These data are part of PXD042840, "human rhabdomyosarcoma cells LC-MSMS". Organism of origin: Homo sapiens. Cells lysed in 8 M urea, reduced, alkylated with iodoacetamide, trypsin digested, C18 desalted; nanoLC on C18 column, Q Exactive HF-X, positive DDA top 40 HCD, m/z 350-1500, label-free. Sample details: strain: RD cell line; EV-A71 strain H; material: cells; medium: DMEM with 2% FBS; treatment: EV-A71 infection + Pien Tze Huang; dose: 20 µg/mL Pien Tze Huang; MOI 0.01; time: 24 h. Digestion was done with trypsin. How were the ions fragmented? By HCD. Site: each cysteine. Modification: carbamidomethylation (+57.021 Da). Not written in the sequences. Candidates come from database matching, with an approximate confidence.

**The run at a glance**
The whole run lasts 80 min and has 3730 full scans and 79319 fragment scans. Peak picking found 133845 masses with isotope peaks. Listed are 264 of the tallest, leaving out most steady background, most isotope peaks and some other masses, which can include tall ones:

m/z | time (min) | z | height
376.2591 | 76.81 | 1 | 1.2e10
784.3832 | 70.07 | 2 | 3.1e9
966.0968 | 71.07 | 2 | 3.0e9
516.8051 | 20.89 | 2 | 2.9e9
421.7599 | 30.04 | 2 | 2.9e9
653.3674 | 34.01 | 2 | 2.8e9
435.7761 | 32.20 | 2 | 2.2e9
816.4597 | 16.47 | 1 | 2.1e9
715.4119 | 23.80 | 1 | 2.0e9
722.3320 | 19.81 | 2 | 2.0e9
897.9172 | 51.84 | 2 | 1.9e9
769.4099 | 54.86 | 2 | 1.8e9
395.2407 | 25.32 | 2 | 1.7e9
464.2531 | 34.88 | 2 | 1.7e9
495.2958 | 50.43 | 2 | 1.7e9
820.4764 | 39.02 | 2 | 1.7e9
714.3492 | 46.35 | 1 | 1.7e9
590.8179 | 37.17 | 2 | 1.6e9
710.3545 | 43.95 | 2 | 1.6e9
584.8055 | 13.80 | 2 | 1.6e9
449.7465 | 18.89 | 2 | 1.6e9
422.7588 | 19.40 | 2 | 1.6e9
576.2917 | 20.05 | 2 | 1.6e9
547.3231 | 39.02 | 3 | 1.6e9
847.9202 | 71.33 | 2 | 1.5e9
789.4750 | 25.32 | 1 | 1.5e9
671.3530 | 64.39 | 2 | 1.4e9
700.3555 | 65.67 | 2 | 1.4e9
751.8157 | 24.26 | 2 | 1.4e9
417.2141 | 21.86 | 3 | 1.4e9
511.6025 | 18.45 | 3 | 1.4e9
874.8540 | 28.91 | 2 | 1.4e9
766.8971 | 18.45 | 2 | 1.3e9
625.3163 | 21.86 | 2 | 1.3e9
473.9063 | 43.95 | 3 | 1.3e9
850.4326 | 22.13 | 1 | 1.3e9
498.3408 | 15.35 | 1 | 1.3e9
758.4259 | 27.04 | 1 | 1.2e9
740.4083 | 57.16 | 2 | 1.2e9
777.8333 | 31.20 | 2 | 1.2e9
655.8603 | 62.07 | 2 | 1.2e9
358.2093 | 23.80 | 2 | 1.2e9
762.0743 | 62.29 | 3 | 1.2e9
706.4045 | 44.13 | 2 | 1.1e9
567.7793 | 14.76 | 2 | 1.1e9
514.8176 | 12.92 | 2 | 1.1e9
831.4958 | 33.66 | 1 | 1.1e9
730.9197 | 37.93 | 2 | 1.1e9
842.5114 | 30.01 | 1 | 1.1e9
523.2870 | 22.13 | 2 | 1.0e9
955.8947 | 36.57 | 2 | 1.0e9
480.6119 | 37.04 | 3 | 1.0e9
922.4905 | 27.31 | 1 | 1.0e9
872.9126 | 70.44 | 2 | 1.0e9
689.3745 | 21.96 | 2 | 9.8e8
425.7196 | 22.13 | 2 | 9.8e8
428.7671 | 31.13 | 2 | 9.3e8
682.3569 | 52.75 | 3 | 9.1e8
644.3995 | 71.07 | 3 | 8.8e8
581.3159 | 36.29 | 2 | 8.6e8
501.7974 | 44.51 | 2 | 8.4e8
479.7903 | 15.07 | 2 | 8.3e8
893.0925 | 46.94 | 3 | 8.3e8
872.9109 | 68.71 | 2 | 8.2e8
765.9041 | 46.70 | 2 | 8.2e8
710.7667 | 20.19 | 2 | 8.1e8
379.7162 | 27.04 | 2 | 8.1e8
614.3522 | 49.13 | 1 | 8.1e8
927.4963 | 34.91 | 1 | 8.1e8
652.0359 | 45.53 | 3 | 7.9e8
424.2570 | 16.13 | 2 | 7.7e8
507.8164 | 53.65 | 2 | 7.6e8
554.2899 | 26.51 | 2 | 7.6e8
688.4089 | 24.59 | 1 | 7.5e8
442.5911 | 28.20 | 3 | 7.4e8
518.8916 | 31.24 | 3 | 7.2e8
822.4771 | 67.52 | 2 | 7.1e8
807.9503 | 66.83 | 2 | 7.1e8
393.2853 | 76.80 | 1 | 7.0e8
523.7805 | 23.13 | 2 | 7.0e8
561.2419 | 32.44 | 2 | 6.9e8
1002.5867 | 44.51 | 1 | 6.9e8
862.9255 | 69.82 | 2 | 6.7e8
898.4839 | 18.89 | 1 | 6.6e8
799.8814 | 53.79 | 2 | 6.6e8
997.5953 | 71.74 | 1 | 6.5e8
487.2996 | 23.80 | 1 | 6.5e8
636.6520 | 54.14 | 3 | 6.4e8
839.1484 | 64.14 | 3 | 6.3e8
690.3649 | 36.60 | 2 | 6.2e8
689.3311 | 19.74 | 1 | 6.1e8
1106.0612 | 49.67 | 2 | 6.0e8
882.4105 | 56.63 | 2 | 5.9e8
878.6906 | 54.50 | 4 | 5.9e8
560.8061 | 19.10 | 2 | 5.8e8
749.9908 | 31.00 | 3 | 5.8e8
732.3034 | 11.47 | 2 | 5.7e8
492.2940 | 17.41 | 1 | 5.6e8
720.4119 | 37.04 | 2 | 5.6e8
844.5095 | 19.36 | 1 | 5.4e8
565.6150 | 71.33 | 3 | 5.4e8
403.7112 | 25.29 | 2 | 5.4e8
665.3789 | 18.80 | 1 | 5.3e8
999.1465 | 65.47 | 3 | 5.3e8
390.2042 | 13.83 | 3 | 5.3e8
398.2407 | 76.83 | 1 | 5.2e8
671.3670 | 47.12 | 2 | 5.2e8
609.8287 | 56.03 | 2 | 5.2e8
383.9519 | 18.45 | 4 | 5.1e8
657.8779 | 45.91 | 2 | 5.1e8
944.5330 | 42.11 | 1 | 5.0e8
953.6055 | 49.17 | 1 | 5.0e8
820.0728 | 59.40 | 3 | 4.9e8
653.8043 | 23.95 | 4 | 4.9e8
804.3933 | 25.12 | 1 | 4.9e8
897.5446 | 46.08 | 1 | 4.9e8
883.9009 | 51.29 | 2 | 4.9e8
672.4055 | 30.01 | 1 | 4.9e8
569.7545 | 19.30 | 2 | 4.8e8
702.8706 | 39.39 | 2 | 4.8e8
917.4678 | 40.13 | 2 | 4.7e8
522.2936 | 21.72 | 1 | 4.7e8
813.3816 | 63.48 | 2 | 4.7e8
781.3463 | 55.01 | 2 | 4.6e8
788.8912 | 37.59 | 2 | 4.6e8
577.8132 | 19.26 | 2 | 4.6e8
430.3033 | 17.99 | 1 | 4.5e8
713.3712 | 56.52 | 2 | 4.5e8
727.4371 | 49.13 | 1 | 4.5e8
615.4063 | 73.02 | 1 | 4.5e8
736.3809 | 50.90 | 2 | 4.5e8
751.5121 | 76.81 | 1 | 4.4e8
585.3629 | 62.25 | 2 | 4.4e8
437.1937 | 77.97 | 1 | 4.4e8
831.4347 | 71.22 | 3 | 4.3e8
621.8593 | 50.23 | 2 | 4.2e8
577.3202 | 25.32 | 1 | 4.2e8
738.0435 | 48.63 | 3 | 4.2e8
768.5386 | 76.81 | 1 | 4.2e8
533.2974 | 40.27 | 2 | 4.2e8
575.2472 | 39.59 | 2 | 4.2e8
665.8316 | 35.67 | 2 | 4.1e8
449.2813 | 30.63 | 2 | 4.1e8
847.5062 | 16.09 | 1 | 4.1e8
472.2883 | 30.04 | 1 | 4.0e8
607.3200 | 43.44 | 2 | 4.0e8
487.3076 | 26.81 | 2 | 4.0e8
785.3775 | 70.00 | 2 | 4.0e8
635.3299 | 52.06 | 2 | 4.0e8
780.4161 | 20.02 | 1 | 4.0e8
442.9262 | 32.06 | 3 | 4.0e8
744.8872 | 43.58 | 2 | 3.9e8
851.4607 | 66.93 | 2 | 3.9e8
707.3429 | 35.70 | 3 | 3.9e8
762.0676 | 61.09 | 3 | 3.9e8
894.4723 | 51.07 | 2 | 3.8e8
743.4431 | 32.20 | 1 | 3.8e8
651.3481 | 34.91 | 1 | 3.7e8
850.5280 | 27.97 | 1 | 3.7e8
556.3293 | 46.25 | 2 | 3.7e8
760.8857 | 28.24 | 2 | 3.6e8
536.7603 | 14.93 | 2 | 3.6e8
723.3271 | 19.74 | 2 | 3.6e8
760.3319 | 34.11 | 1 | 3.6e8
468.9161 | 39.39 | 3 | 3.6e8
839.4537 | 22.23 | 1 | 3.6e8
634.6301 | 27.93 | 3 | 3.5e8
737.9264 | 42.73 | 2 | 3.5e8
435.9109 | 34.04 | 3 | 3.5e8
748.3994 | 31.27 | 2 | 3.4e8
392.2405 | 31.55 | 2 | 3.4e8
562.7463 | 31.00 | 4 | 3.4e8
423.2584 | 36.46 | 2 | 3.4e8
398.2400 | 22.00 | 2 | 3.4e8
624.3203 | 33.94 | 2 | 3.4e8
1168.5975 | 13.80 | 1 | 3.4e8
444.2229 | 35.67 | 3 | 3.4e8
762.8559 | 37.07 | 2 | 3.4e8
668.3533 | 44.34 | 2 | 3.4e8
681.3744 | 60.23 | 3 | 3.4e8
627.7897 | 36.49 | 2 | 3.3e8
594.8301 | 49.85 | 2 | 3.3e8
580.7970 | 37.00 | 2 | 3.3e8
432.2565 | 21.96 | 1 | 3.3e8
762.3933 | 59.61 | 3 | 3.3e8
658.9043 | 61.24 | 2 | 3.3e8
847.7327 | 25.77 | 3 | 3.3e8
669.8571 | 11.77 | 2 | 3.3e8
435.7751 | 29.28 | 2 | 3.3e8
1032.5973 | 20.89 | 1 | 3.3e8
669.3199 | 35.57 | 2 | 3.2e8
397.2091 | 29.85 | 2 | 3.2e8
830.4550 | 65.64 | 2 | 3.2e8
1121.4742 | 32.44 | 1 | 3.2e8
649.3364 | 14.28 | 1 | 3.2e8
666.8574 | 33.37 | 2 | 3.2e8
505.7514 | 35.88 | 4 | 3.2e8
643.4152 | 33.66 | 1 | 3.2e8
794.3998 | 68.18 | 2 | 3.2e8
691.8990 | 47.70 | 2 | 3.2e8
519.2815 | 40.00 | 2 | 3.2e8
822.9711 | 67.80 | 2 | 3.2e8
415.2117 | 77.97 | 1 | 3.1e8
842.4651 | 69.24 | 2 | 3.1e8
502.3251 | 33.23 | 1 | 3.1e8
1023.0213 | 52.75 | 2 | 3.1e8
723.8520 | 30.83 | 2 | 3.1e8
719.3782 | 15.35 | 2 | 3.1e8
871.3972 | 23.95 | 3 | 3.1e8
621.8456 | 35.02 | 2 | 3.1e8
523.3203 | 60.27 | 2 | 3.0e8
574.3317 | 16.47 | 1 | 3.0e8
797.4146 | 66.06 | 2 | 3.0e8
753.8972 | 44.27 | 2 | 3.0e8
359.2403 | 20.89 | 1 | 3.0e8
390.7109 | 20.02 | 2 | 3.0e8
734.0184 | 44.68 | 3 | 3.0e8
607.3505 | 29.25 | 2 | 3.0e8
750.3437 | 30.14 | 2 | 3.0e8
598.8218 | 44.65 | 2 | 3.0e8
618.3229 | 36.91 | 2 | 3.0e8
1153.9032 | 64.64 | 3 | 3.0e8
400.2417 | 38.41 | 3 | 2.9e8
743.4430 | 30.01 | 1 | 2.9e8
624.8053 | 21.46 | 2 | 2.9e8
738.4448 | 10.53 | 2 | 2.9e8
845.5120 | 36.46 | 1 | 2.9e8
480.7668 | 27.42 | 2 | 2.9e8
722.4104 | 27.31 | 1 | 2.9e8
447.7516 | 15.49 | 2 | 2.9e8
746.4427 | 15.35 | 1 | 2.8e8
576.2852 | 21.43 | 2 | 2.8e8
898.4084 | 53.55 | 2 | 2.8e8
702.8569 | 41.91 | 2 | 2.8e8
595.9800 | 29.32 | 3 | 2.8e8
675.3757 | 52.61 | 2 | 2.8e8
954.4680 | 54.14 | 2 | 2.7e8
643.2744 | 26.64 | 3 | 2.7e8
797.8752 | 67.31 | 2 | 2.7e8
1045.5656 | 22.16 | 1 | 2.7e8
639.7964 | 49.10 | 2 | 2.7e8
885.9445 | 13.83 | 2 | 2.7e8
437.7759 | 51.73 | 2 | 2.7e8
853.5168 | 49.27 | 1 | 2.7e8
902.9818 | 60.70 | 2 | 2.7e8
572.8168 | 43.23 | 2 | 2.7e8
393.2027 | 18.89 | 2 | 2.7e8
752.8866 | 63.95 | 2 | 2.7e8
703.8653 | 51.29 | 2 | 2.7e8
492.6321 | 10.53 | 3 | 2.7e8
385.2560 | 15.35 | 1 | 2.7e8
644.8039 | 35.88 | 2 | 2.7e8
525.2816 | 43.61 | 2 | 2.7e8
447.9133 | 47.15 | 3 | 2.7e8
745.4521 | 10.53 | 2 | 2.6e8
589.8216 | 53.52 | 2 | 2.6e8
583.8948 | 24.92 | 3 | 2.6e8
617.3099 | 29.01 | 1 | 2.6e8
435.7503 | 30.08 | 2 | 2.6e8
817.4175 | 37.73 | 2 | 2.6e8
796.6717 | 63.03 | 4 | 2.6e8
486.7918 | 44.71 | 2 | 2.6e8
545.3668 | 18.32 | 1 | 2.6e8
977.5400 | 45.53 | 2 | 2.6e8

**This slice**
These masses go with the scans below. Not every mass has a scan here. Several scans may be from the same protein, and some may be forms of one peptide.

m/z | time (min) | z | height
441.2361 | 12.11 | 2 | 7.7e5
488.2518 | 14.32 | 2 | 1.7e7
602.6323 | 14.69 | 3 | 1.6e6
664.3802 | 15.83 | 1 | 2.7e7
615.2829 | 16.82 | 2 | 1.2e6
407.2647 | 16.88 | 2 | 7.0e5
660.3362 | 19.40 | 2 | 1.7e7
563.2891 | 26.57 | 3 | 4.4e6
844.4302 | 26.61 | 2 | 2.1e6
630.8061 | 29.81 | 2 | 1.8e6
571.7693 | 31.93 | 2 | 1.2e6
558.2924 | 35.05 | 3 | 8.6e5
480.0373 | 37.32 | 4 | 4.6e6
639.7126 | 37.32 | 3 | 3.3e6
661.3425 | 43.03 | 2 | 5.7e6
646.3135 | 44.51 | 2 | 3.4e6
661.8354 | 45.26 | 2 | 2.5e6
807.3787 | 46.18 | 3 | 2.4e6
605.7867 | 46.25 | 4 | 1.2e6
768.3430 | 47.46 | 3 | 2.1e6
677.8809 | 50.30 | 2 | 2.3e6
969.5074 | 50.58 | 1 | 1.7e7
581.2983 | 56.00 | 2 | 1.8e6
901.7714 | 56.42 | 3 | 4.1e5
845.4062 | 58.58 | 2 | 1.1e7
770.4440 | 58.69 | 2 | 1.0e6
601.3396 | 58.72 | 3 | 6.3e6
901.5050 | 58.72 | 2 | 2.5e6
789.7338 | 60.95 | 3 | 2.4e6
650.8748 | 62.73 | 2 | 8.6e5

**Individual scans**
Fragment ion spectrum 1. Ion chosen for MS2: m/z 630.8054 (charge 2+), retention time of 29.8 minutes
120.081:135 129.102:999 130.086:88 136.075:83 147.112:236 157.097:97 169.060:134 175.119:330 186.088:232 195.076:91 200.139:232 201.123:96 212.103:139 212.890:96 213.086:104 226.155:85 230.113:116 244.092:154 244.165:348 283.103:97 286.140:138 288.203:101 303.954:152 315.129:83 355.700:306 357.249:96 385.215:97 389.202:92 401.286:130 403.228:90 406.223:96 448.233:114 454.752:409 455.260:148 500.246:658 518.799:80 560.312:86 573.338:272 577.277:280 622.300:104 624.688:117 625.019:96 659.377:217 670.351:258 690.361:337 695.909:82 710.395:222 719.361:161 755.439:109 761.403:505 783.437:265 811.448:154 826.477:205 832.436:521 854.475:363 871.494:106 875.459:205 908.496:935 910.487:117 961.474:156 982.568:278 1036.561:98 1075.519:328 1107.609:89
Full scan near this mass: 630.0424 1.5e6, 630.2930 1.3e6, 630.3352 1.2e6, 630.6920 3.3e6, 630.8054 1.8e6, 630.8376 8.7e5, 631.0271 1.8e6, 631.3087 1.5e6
Match: GQNEAALECLR
How sure: 0.99
Identified fragments: 169.06 -> b2-NH3; 175.12 -> y1; 186.09 -> b2; 283.10 -> b3-NH3; 288.20 -> y2; 315.13 -> int(NEA); 448.23 -> y3; 577.28 -> y4; 690.36 -> y5; 761.40 -> y6; 832.44 -> y7; 961.47 -> y8; 1075.52 -> y9

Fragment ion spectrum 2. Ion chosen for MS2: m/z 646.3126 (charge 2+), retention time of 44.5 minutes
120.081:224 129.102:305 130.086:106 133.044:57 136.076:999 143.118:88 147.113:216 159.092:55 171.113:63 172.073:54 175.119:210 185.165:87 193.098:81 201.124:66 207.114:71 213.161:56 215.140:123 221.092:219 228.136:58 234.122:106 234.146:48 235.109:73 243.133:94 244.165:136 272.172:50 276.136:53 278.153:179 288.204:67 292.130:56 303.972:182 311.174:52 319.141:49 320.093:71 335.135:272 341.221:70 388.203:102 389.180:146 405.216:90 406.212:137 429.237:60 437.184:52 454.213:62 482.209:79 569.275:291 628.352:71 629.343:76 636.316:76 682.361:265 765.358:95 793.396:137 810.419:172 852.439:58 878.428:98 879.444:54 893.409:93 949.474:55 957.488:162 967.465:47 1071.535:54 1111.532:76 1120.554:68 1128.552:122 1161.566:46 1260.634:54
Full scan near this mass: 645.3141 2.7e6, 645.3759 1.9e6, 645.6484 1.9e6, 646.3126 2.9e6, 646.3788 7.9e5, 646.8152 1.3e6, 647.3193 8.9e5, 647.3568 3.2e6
Match: YGNFQLYQMK
How sure: 0.99
Identified fragments: 120.08 -> imm(F); 129.10 -> y1-H2O; 130.09 -> y1-NH3; 136.08 -> imm(Y); 147.11 -> y1; 172.07 -> int(GN); 193.10 -> a2; 221.09 -> b2; 276.14 -> int(FQ); 278.15 -> y2; 292.13 -> int(YQ); 319.14 -> int(GNF); 335.14 -> b3; 388.20 -> y3-H2O; 405.22 -> int(QLY); 406.21 -> y3; 482.21 -> b4; 569.28 -> y4; 682.36 -> y5; 793.40 -> y6-NH3; 810.42 -> y6; 957.49 -> y7; 1071.54 -> y8; 1111.53 -> y9-NH3; 1128.55 -> y9

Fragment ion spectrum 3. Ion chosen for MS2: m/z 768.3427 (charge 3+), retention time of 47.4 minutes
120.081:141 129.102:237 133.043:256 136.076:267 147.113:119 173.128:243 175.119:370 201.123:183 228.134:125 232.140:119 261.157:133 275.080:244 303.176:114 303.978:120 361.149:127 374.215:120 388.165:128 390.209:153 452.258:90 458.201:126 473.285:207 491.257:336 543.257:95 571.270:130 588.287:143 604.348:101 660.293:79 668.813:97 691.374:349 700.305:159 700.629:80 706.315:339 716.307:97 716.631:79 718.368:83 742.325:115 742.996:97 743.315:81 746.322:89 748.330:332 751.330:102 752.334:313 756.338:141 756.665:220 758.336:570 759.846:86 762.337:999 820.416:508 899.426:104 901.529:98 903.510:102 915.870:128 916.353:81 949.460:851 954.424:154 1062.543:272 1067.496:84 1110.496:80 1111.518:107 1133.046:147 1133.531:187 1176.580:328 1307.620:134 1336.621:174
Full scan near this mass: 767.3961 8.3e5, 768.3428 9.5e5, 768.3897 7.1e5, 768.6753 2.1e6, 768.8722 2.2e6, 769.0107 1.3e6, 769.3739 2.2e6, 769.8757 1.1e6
Match: ADRDESSPYAAMLAAQDVAQR and a calcium ion in place of two protons (+37.947 Da), position not fixed by the fragments
How sure: 0.40
Lower-ranked matches: another sequence or form (prob. 0.60)
Identified fragments: 136.08 -> imm(Y); 175.12 -> y1; 303.18 -> y2; 374.22 -> y3; 458.20 -> b4; 473.29 -> y4; 706.32 -> y19+++; 762.34 -> parent-H2O+++; 915.87 -> b17++

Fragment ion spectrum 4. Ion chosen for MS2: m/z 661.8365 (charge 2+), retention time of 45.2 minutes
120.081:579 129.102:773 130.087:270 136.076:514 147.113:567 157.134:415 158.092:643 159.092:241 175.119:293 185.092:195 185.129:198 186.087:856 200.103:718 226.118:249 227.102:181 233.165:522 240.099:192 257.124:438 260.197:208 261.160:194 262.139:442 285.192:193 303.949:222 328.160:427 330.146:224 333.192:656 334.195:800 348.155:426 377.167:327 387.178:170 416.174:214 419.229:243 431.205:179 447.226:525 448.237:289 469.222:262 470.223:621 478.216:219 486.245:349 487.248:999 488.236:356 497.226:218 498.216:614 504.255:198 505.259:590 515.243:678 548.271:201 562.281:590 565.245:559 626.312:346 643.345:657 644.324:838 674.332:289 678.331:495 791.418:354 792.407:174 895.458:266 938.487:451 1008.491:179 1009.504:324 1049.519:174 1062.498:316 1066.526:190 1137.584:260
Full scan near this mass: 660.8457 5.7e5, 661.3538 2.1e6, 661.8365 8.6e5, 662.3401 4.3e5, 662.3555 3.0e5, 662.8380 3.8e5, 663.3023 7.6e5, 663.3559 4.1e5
Match: NAAQFLLSTN[Deamidated]DK
How sure: 0.99
Identified fragments: 120.08 -> imm(F); 129.10 -> y1-H2O; 130.09 -> y1-NH3; 147.11 -> y1; 158.09 -> a2; 186.09 -> b2; 240.10 -> b3-NH3; 257.12 -> b3; 262.14 -> y2; 377.17 -> y3; 478.22 -> y4; 565.25 -> y5; 678.33 -> y6; 791.42 -> y7; 938.49 -> y8; 1049.52 -> y9-NH3; 1066.53 -> y9; 1137.58 -> y10

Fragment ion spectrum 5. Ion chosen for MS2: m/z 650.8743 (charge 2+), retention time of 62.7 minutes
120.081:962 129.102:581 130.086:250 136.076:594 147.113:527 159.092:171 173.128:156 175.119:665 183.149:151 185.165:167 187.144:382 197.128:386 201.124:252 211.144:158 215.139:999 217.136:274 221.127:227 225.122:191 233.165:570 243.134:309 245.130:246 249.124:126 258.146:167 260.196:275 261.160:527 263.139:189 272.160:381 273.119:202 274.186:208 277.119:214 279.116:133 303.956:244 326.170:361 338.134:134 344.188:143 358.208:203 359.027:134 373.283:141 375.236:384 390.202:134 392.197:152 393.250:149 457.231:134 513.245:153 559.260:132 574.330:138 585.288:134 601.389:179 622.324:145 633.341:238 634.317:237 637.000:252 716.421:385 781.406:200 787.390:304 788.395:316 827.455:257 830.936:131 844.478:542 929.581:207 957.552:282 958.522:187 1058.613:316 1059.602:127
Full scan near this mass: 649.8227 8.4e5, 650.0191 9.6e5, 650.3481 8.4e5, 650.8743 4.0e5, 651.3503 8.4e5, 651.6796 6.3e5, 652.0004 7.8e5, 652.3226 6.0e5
Match: ELTLQDVELLK
How sure: 0.99
Identified fragments: 129.10 -> y1-H2O; 130.09 -> y1-NH3; 147.11 -> y1; 215.14 -> a2; 225.12 -> b2-H2O; 243.13 -> b2; 260.20 -> y2; 326.17 -> b3-H2O; 344.19 -> b3; 373.28 -> y3; 457.23 -> int(DVEL); 601.39 -> y5; 716.42 -> y6; 781.41 -> b7-H2O; 827.46 -> y7-NH3; 844.48 -> y7; 957.55 -> y8; 1058.61 -> y9

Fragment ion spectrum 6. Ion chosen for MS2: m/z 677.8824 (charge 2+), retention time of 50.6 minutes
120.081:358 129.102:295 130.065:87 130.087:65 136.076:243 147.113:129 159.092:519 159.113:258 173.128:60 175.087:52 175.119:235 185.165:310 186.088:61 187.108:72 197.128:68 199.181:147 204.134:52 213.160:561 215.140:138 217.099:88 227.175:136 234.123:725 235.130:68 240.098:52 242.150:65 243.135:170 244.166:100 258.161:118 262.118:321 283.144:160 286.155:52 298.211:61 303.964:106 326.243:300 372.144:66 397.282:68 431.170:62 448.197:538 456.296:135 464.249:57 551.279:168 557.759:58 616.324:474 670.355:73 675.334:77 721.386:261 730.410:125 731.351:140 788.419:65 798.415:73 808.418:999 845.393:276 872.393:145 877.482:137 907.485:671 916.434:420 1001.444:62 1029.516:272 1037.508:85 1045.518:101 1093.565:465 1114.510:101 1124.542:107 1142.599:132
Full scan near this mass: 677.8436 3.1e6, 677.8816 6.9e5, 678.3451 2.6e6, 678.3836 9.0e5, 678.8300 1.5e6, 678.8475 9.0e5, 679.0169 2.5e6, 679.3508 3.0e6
Match: LVILANN[Deamidated]CPALR
How sure: 0.99
Identified fragments: 175.12 -> y1; 185.17 -> a2; 213.16 -> b2; 298.21 -> int(ILA); 326.24 -> b3; 397.28 -> int(VILA); 456.30 -> y4; 616.32 -> y5; 731.35 -> y6; 845.39 -> y7; 916.43 -> y8; 1029.52 -> y9; 1142.60 -> y10

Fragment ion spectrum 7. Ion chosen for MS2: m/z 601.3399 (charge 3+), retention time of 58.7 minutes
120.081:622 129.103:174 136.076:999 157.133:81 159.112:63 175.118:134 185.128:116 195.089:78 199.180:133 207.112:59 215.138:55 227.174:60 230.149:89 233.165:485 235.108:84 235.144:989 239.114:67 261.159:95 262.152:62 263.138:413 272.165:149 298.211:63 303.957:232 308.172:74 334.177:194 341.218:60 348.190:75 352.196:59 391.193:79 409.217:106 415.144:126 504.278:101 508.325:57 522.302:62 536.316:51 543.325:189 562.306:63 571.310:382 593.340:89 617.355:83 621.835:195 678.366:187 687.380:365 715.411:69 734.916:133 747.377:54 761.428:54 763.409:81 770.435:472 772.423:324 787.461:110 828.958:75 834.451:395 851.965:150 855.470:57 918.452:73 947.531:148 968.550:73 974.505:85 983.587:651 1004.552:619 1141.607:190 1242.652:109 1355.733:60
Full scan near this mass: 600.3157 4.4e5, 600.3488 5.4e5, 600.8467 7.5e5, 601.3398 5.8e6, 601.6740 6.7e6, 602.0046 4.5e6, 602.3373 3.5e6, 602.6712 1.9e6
Match: VYAILTHGIFSGPAISR
How sure: 0.99
Identified fragments: 120.08 -> imm(F); 136.08 -> imm(Y); 157.13 -> int(AI-CO); 175.12 -> y1; 185.13 -> int(AI); 195.09 -> int(HG); 199.18 -> int(IL-CO); 207.11 -> int(YA-CO); 215.14 -> int(LT); 227.17 -> int(IL); 233.17 -> int(IF-CO); 235.11 -> int(YA); 235.14 -> a2; 239.11 -> int(TH); 261.16 -> int(IF); 262.15 -> y2; 263.14 -> b2; 272.17 -> y5++; 298.21 -> int(AIL); 308.17 -> int(HGI); 334.18 -> b3; 348.19 -> int(YAI); 352.20 -> int(LTH); 409.22 -> y8-NH3++; 543.33 -> y5; 562.31 -> y11-H2O++; 571.31 -> y11++; 621.84 -> y12++; 678.37 -> y13++; 687.38 -> y7; 734.92 -> y14++; 761.43 -> y15-H2O++; 770.44 -> y15++; 834.45 -> y8; 851.97 -> y16++; 855.47 -> b8; 947.53 -> y9; 968.55 -> b9; 1004.55 -> y10; 1141.61 -> y11; 1242.65 -> y12; 1355.73 -> y13

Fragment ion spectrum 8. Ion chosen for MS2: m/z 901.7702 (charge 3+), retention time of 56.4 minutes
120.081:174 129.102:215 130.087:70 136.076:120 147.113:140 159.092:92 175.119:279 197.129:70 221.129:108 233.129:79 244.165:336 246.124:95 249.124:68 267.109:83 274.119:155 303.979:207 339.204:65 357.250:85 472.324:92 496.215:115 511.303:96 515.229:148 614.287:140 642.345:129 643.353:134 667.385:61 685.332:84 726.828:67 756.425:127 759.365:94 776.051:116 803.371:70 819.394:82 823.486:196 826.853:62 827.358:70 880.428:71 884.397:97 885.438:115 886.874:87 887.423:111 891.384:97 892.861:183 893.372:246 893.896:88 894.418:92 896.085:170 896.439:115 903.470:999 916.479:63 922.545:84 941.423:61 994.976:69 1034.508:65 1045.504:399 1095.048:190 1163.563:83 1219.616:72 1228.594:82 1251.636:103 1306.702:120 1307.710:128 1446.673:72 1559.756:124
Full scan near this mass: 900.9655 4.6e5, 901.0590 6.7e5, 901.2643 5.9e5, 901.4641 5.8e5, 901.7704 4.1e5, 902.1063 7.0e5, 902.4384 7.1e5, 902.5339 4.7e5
Match: TFEHVTSEIGAEEAEEVGVEHLLR + a sodium ion in place of a proton (+21.982 Da) (site open)
How sure: 0.90
Identified fragments: 120.08 -> imm(F); 175.12 -> y1; 221.13 -> a2; 249.12 -> b2; 515.23 -> b4; 614.29 -> b5; 667.39 -> y5; 726.83 -> b13++; 776.05 -> y21+++; 819.39 -> y15++; 823.49 -> y7; 826.85 -> b15++; 827.36 -> b15++ isotope; 891.38 -> b16++; 896.09 -> parent-NH3+++; 922.55 -> y8; 994.98 -> y18++; 1045.50 -> y19++; 1095.05 -> y20++; 1163.56 -> y21++

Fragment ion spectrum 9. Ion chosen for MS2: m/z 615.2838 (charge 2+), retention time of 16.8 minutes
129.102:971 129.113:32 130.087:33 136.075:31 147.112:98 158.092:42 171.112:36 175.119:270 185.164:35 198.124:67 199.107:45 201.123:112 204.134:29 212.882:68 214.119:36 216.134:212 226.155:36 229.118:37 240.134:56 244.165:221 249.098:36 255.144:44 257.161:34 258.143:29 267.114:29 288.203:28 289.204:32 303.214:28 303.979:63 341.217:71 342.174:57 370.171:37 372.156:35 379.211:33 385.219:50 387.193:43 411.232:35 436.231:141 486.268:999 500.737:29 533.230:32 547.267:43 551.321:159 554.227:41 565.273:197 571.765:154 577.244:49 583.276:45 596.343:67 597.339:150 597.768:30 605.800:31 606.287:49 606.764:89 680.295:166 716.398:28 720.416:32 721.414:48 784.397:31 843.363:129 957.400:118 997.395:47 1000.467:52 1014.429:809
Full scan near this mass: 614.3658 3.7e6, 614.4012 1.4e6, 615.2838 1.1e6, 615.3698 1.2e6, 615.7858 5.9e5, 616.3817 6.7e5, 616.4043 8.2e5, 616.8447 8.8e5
Match: SKGNYDEGFGR
How sure: 0.99
Identified fragments: 129.11 -> imm(R); 136.08 -> imm(Y); 158.09 -> y1-NH3; 175.12 -> y1; 198.12 -> b2-H2O; 199.11 -> b2-NH3; 216.13 -> b2; 255.14 -> b3-H2O; 370.17 -> b4-NH3; 379.21 -> y3; 436.23 -> y4; 533.23 -> b5-NH3; 547.27 -> y5-H2O; 565.27 -> y5; 571.77 -> y10++; 606.76 -> parent-NH3++; 680.30 -> y6; 843.36 -> y7; 957.40 -> y8; 997.40 -> y9-NH3; 1014.43 -> y9

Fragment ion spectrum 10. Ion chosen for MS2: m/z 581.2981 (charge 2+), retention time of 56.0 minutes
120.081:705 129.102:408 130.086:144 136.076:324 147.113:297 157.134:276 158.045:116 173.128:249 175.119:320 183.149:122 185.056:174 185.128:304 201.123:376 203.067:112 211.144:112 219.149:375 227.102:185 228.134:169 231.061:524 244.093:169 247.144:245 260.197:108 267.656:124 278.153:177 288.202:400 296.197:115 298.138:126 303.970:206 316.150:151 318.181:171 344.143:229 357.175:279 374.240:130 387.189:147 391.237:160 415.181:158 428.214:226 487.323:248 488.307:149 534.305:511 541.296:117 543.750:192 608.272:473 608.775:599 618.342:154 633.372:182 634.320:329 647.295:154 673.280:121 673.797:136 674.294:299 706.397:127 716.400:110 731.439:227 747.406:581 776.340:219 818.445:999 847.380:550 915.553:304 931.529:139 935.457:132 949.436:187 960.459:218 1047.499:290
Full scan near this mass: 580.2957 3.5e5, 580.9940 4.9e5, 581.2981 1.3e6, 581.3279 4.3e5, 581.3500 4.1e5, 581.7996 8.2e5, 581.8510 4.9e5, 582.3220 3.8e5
Match: N[Deamidated]DIAINELMK
How sure: 0.95
Identified fragments: 129.10 -> y1-H2O; 130.09 -> y1-NH3; 147.11 -> y1; 203.07 -> a2; 231.06 -> b2; 278.15 -> y2; 316.15 -> a3; 344.14 -> b3; 357.18 -> int(INE); 387.19 -> a4; 391.24 -> y3; 415.18 -> b4; 428.21 -> int(AINE); 634.32 -> y5; 747.41 -> y6; 818.45 -> y7; 931.53 -> y8

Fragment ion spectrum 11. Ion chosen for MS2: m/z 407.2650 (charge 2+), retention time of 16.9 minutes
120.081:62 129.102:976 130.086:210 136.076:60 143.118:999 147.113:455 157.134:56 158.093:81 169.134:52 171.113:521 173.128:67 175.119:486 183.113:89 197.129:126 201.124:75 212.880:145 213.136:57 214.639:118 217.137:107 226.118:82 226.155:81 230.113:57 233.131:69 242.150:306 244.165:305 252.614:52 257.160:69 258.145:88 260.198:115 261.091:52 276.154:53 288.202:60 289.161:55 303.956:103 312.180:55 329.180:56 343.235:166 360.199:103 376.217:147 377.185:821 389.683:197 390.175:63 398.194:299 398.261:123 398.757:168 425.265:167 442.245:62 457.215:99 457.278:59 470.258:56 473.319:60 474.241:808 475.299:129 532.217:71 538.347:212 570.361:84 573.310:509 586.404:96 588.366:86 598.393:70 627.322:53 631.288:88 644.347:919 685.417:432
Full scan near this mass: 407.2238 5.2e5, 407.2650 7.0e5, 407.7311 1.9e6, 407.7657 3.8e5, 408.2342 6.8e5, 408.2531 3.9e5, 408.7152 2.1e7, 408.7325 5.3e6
Match: KNTILPK
How sure: 0.85
Lower-ranked matches: KSLLQPK (prob. 0.05)
The evidence is split between these peptides.
Identified fragments (first sequence): 129.10 -> y1-H2O; 130.09 -> y1-NH3; 147.11 -> y1; 226.12 -> b2-NH3; 226.16 -> y2-H2O; 244.17 -> y2; 398.26 -> parent-H2O++; 457.28 -> b4; 570.36 -> b5; 685.42 -> y6

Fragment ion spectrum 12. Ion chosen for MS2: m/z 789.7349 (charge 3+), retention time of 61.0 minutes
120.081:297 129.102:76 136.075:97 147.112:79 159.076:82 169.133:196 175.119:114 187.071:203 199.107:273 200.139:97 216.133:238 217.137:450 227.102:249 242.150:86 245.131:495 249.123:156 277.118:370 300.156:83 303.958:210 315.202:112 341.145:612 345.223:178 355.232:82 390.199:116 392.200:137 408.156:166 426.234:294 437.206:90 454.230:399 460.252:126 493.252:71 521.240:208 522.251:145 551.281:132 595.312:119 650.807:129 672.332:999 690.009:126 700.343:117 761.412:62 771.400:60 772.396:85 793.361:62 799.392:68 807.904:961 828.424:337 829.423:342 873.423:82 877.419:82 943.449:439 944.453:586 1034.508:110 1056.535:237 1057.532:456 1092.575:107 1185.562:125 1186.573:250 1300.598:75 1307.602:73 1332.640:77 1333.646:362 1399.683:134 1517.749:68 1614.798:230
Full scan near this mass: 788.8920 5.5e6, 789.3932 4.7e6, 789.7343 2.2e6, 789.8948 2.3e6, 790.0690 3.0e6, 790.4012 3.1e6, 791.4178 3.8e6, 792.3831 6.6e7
Match: no confident match

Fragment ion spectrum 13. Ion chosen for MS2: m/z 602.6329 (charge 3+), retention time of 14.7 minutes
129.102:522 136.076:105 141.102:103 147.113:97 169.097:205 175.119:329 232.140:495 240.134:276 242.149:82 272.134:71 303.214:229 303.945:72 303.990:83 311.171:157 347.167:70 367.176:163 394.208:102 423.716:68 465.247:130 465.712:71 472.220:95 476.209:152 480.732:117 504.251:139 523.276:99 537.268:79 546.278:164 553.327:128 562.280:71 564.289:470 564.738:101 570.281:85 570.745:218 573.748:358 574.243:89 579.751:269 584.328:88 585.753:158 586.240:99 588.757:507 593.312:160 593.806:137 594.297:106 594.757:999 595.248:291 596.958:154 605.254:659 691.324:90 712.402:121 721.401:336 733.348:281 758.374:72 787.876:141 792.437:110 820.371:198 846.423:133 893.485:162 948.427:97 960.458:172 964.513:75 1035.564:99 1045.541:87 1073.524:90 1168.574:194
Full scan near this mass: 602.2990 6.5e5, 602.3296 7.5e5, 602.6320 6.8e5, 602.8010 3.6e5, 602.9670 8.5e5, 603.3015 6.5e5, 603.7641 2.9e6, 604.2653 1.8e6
Match: DKRPEGYNLKEEDGR
How sure: 0.99
Identified fragments: 136.08 -> imm(Y); 175.12 -> y1; 232.14 -> y2; 347.17 -> y3; 367.18 -> y6++; 423.72 -> b7++; 472.22 -> b8-NH3++; 476.21 -> y4; 480.73 -> b8++; 537.27 -> b9++; 562.28 -> y9++; 564.29 -> y14+++; 596.96 -> parent-NH3+++; 605.25 -> y5; 733.35 -> y6; 787.88 -> b13++; 846.42 -> b7; 960.46 -> b8; 1045.54 -> a9; 1073.52 -> b9

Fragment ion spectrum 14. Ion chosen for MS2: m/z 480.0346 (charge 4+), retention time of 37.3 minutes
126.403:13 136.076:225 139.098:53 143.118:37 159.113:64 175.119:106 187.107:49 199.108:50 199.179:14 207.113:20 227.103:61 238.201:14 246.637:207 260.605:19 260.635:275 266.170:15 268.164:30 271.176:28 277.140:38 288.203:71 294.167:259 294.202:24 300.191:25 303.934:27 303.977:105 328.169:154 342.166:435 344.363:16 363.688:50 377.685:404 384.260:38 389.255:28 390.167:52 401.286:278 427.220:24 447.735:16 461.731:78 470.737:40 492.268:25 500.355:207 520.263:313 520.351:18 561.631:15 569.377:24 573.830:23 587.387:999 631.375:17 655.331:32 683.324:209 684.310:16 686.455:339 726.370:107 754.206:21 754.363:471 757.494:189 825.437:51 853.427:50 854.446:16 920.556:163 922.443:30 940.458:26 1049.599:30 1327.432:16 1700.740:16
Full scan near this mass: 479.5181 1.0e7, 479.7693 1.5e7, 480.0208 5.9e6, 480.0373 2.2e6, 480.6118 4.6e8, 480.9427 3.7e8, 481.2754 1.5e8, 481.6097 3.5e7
Match: KEILHFPKGGGYSVLIR picked at isotope +3
How sure: 0.90
Identified fragments: 136.08 -> imm(Y); 175.12 -> y1; 271.18 -> y2-NH3; 288.20 -> y2; 300.19 -> int(SVL); 384.26 -> y3-NH3; 401.29 -> y3; 500.36 -> y4; 569.38 -> y5-H2O; 573.83 -> y11++; 587.39 -> y5; 1049.60 -> y10

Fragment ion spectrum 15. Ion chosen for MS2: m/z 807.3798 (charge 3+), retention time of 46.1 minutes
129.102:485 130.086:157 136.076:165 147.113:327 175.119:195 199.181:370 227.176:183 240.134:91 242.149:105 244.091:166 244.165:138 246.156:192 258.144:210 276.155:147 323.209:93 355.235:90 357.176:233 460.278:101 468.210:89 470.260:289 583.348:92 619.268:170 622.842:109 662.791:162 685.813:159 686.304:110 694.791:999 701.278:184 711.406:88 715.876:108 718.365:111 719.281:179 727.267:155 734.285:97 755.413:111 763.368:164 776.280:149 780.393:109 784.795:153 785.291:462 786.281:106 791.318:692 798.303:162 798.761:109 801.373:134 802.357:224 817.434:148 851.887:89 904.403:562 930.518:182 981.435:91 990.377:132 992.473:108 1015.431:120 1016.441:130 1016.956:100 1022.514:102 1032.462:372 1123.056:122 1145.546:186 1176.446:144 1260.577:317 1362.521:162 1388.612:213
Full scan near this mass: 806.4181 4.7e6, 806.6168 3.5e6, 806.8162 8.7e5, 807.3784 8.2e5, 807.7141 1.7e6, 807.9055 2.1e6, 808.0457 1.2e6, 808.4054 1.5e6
Match: MREEGEEEGEGEKLVEEALEK
How sure: 0.99
Identified fragments: 129.10 -> y1-H2O; 130.09 -> y1-NH3; 147.11 -> y1; 258.14 -> y2-H2O; 276.16 -> y2; 460.28 -> y4; 622.84 -> y11++; 715.88 -> y13++; 718.37 -> y6; 780.39 -> y14++; 801.37 -> parent-H2O+++; 802.36 -> b14++; 817.43 -> y7; 851.89 -> b15++; 930.52 -> y8; 990.38 -> b8; 1016.44 -> b18++; 1176.45 -> b10; 1362.52 -> b12

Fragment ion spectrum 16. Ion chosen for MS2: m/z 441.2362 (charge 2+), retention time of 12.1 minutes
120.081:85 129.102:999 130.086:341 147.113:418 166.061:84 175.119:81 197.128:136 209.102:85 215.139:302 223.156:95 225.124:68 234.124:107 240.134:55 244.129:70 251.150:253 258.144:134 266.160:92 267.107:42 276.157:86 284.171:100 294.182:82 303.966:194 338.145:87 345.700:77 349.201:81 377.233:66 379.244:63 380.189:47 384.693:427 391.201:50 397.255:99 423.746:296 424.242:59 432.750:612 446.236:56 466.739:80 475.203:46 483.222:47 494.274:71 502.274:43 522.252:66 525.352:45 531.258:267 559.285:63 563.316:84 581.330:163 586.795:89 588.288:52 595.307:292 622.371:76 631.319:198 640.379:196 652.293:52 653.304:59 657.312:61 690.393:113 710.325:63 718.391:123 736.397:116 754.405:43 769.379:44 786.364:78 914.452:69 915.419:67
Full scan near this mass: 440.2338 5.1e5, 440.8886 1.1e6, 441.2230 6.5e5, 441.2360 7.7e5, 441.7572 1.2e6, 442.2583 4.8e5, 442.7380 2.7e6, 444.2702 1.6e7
Match: LHEAHFK
How sure: 0.99
Identified fragments: 120.08 -> imm(F); 129.10 -> y1-H2O; 130.09 -> y1-NH3; 147.11 -> y1; 223.16 -> a2; 251.15 -> b2; 294.18 -> y2; 338.15 -> int(HEA); 380.19 -> b3; 384.69 -> y6++; 475.20 -> int(HEAH); 502.27 -> y4; 588.29 -> b5; 631.32 -> y5

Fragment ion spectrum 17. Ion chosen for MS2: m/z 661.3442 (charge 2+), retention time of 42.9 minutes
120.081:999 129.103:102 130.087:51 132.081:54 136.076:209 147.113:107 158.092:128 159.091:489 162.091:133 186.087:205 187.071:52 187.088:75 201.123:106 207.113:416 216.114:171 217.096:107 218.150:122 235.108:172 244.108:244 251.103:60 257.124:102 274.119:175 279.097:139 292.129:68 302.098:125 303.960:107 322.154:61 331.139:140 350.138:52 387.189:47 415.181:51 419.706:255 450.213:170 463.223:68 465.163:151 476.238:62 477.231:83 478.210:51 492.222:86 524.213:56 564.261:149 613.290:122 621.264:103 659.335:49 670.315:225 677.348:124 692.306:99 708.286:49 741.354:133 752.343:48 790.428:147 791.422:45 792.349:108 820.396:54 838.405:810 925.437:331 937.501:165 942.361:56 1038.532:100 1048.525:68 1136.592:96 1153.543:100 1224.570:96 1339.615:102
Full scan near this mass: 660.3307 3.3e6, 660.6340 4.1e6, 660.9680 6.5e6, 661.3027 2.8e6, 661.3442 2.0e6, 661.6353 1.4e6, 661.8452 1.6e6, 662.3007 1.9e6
Compared with scan 4, the neutral mass is about 0.98 Da lighter. Recurring here: scan 4's b2, b3 and y1. Shifted by that mass: that scan's y4 to 477.23, y5 to 564.26, y6 to 677.35, y7 to 790.43, y8 to 937.50.
Match: NAAQFLLSTNDK
How sure: 0.99
Identified fragments: 120.08 -> imm(F); 129.10 -> y1-H2O; 130.09 -> y1-NH3; 147.11 -> y1; 158.09 -> a2; 186.09 -> b2; 257.12 -> b3; 477.23 -> y4; 564.26 -> y5; 659.34 -> y6-H2O; 677.35 -> y6; 790.43 -> y7; 937.50 -> y8; 1048.53 -> y9-NH3; 1136.59 -> y10
Further peaks fit a co-eluting peptide: FSGWYDADLSPAGHEEAK, charge 3, m/z 660.63; its peaks: 218.15 -> y2; 235.11 -> b2; 292.13 -> b3; 476.24 -> y4; 478.21 -> b4; 613.29 -> y5; 670.32 -> y6; 741.35 -> y7; 838.41 -> y8; 925.44 -> y9; 942.36 -> b8; 1153.54 -> y11; 1339.62 -> y13

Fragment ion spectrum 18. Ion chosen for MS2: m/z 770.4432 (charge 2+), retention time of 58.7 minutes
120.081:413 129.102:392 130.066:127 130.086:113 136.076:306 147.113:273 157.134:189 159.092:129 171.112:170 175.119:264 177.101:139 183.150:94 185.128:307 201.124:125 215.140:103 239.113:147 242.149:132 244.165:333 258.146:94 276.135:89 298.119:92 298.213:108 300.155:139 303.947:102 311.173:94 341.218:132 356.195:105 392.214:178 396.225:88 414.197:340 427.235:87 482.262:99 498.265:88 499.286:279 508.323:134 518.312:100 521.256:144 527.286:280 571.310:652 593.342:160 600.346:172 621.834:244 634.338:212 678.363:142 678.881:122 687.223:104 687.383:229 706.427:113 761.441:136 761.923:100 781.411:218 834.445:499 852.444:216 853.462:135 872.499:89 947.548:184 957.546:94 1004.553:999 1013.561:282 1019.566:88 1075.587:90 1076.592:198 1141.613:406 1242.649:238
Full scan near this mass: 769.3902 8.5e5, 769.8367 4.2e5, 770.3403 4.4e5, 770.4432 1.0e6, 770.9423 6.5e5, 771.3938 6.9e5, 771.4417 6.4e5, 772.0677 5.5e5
Compared with scan 7, the neutral mass is about 262.13 Da lighter. Shared peaks include scan 7's y1, y7, y8, y10, y11, y11++, y12 and y12++. Moved by the same mass: that scan's b8 to 593.34 (b6 here), b9 to 706.43 (b7 here).
Match: AILTHGIFSGPAISR
How sure: 0.90
Identified fragments: 120.08 -> imm(F); 157.13 -> a2; 171.11 -> int(GI); 175.12 -> y1; 185.13 -> b2; 201.12 -> int(IS); 215.14 -> int(LT); 239.11 -> int(TH); 298.21 -> b3; 518.31 -> b5-H2O; 571.31 -> y11++; 593.34 -> b6; 600.35 -> y6; 621.83 -> y12++; 687.38 -> y7; 706.43 -> b7; 761.92 -> parent-NH3++; 834.45 -> y8; 1004.55 -> y10; 1076.59 -> b11-H2O; 1141.61 -> y11; 1242.65 -> y12

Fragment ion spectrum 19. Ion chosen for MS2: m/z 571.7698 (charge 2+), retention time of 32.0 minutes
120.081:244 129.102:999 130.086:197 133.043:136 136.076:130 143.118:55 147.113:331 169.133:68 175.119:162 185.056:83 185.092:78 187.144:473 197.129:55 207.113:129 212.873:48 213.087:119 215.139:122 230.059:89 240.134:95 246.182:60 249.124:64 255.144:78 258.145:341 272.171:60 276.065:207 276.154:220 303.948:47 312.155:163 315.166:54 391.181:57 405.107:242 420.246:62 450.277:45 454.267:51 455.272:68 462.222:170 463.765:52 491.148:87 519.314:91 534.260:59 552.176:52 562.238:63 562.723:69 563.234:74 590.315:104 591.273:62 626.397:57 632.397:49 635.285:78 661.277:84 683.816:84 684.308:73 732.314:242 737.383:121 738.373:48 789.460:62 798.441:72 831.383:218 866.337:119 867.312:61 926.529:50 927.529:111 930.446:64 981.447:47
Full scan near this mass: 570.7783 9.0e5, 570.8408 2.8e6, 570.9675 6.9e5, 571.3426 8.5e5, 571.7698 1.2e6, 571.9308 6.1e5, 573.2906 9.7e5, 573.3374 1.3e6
Match: DPVVAYYCR
How sure: 0.99
Identified fragments: 133.04 -> imm(C(cam)); 136.08 -> imm(Y); 175.12 -> y1; 185.09 -> a2; 213.09 -> b2; 312.16 -> b3; 661.28 -> y4; 732.31 -> y5; 831.38 -> y6; 930.45 -> y7

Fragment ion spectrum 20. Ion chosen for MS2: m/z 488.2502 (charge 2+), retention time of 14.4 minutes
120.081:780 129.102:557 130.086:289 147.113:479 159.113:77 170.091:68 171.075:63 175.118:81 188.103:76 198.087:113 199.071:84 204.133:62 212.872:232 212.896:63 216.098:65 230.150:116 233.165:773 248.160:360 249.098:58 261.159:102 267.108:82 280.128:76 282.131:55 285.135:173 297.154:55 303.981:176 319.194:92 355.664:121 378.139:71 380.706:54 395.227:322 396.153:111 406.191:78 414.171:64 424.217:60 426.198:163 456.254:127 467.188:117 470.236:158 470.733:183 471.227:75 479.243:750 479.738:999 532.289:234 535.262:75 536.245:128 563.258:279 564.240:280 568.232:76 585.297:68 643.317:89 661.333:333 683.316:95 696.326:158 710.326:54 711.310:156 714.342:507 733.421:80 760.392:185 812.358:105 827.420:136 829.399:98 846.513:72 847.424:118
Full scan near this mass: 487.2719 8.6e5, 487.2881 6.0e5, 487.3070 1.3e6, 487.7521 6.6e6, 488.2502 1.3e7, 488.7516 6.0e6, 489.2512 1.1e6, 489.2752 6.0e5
Match: QSVEHFTK
How sure: 0.99
Identified fragments: 120.08 -> imm(F); 129.10 -> y1-H2O; 130.09 -> y1-NH3; 147.11 -> y1; 188.10 -> a2; 198.09 -> b2-H2O; 199.07 -> b2-NH3; 216.10 -> b2; 230.15 -> y2-H2O; 248.16 -> y2; 249.10 -> int(EH-H2O); 267.11 -> int(EH); 282.13 -> b5-H2O++; 285.14 -> int(HF); 297.15 -> b3-H2O; 355.66 -> b6-H2O++; 380.71 -> y6++; 395.23 -> y3; 406.19 -> b7-H2O++; 424.22 -> y7++; 426.20 -> b4-H2O; 479.24 -> parent-H2O++; 479.74 -> parent-NH3++; 532.29 -> y4; 563.26 -> b5-H2O; 564.24 -> b5-NH3; 643.32 -> y5-H2O; 661.33 -> y5; 710.33 -> b6-H2O; 711.31 -> b6-NH3; 760.39 -> y6; 812.36 -> b7-NH3; 829.40 -> b7; 847.42 -> y7

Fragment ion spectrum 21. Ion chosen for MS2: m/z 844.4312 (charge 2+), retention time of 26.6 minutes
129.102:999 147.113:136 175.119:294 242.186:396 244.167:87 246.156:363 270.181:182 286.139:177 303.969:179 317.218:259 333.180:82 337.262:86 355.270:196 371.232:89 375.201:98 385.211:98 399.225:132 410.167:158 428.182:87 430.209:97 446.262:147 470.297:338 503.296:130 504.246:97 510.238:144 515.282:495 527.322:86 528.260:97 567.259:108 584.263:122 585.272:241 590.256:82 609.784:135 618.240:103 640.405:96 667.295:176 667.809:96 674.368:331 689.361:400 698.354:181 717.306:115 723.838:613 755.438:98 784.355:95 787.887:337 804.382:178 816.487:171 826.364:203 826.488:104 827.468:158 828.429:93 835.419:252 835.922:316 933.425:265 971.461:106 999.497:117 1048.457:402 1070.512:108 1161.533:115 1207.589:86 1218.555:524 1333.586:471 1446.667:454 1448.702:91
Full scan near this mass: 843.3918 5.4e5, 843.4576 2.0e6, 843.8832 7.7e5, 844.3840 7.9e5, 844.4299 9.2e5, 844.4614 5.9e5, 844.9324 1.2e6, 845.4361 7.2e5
Match: LKLDGLDEDGEKEAR
How sure: 0.99
Identified fragments: 175.12 -> y1; 242.19 -> b2; 246.16 -> y2; 286.14 -> int(LDG); 337.26 -> b3-H2O; 355.27 -> b3; 375.20 -> y3; 399.23 -> int(LDGL); 470.30 -> b4; 503.30 -> y4; 527.32 -> b5; 609.78 -> y11++; 640.41 -> b6; 667.30 -> y12++; 689.36 -> y6; 723.84 -> y13++; 755.44 -> b7; 787.89 -> y14++; 804.38 -> y7; 835.42 -> parent-H2O++; 835.92 -> parent-NH3++; 933.43 -> y8; 999.50 -> b9; 1048.46 -> y9; 1161.53 -> y10; 1218.56 -> y11; 1333.59 -> y12; 1446.67 -> y13

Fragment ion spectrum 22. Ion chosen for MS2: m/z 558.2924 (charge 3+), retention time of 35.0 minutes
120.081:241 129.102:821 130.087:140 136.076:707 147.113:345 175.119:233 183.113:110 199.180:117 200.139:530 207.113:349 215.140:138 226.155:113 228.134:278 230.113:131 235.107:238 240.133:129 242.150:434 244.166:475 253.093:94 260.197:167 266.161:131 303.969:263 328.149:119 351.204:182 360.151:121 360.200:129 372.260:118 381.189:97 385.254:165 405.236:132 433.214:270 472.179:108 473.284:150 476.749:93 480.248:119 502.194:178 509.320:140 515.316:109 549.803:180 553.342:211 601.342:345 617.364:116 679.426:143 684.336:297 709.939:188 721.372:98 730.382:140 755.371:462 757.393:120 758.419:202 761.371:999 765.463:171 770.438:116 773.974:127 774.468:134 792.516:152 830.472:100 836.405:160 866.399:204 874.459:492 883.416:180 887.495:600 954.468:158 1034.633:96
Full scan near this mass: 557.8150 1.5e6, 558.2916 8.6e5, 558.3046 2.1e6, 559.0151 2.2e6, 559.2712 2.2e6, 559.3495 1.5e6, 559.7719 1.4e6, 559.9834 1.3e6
Match: HDVKFPLDSTGSELK
How sure: 0.90
Identified fragments: 120.08 -> imm(F); 129.10 -> y1-H2O; 130.09 -> y1-NH3; 147.11 -> y1; 253.09 -> b2; 260.20 -> y2; 476.75 -> b8++; 480.25 -> b4; 721.37 -> y7; 755.37 -> b14-NH3++; 836.41 -> y8
Further peaks fit a co-eluting peptide: AGIICQLNAR, charge 2, m/z 558.31; its peaks: 175.12 -> y1; 242.15 -> b3; 360.20 -> y3; 473.28 -> y4; 601.34 -> y5; 761.37 -> y6; 874.46 -> y7

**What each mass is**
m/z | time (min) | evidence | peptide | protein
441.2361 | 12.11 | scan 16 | LHEAHFK | NUSAP1
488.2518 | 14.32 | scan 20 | QSVEHFTK | BZW1
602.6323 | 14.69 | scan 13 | DKRPEGYNLKEEDGR | PPP2R2A
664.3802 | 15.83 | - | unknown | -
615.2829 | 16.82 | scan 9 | SKGNYDEGFGR | LIMD2
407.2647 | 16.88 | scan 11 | KNTILPK | MRPS14
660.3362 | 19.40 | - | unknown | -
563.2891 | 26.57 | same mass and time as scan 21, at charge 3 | LKLDGLDEDGEKEAR | LRPAP1
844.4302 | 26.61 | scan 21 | LKLDGLDEDGEKEAR | LRPAP1
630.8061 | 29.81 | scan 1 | GQNEAALECLR | IFIT2
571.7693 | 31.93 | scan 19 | DPVVAYYCR | VTA1
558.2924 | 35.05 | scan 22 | HDVKFPLDSTGSELK | UBFD1
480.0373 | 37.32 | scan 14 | KEILHFPKGGGYSVLIR picked at isotope +3 | TRIM32
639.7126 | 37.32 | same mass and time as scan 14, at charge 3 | KEILHFPKGGGYSVLIR picked at isotope +3 | TRIM32
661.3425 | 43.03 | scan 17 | NAAQFLLSTNDK | PPP2R2A
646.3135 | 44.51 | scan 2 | YGNFQLYQMK | IFIT2
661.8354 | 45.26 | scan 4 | NAAQFLLSTN[Deamidated]DK | PPP2R2A
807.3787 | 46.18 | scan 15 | MREEGEEEGEGEKLVEEALEK | IFIT2
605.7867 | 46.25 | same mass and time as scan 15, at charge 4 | MREEGEEEGEGEKLVEEALEK | IFIT2
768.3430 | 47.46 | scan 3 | ADRDESSPYAAMLAAQDVAQR with a calcium ion in place of two protons (+37.947 Da) (unlocalised) (only a guess) | RPS14, if the peptide is right
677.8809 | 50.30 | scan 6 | LVILANN[Deamidated]CPALR | RPL30
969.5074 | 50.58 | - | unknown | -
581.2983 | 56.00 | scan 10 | N[Deamidated]DIAINELMK | PSMD7
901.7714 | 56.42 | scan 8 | TFEHVTSEIGAEEAEEVGVEHLLR with a sodium ion in place of a proton (+21.982 Da); the site is not settled | PSMD7
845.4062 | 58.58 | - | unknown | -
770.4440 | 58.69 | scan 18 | AILTHGIFSGPAISR | PRPS1 (or a close relative)
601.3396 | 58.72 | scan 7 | VYAILTHGIFSGPAISR | PRPS1 (or a close relative)
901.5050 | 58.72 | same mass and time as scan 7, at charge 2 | VYAILTHGIFSGPAISR | PRPS1 (or a close relative)
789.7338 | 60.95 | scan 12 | unknown | -
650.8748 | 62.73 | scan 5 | ELTLQDVELLK | TRIM32

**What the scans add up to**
- Scans 1, 2 and 15: 3 peptides of Interferon-induced protein with tetratricopeptide repeats 2 (IFIT2, P09913). These scans cover residues 65-75, 222-242 and 377-386 of its 472 residues.
- Scans 4, 13 and 17: 2 peptides of Serine/threonine-protein phosphatase 2A 55 kDa regulatory subunit B alpha isoform (PPP2R2A, P63151). These scans cover residues 106-117 and 128-142 of its 447 residues.
- Scans 5 and 14: 2 peptides of E3 ubiquitin-protein ligase TRIM32 (TRIM32, Q13049). These scans cover residues 272-282 and 597-613 of its 653 residues.
- Scans 7 and 18: 2 peptides of Ribose-phosphate pyrophosphokinase 1 (PRPS1, P60891). These scans cover residues 244-260 of its 318 residues. Each could also come from a close relative.
- Scans 8 and 10: 2 peptides of 26S proteasome non-ATPase regulatory subunit 7 (PSMD7, P51665). These scans cover residues 104-113 and 154-177 of its 324 residues.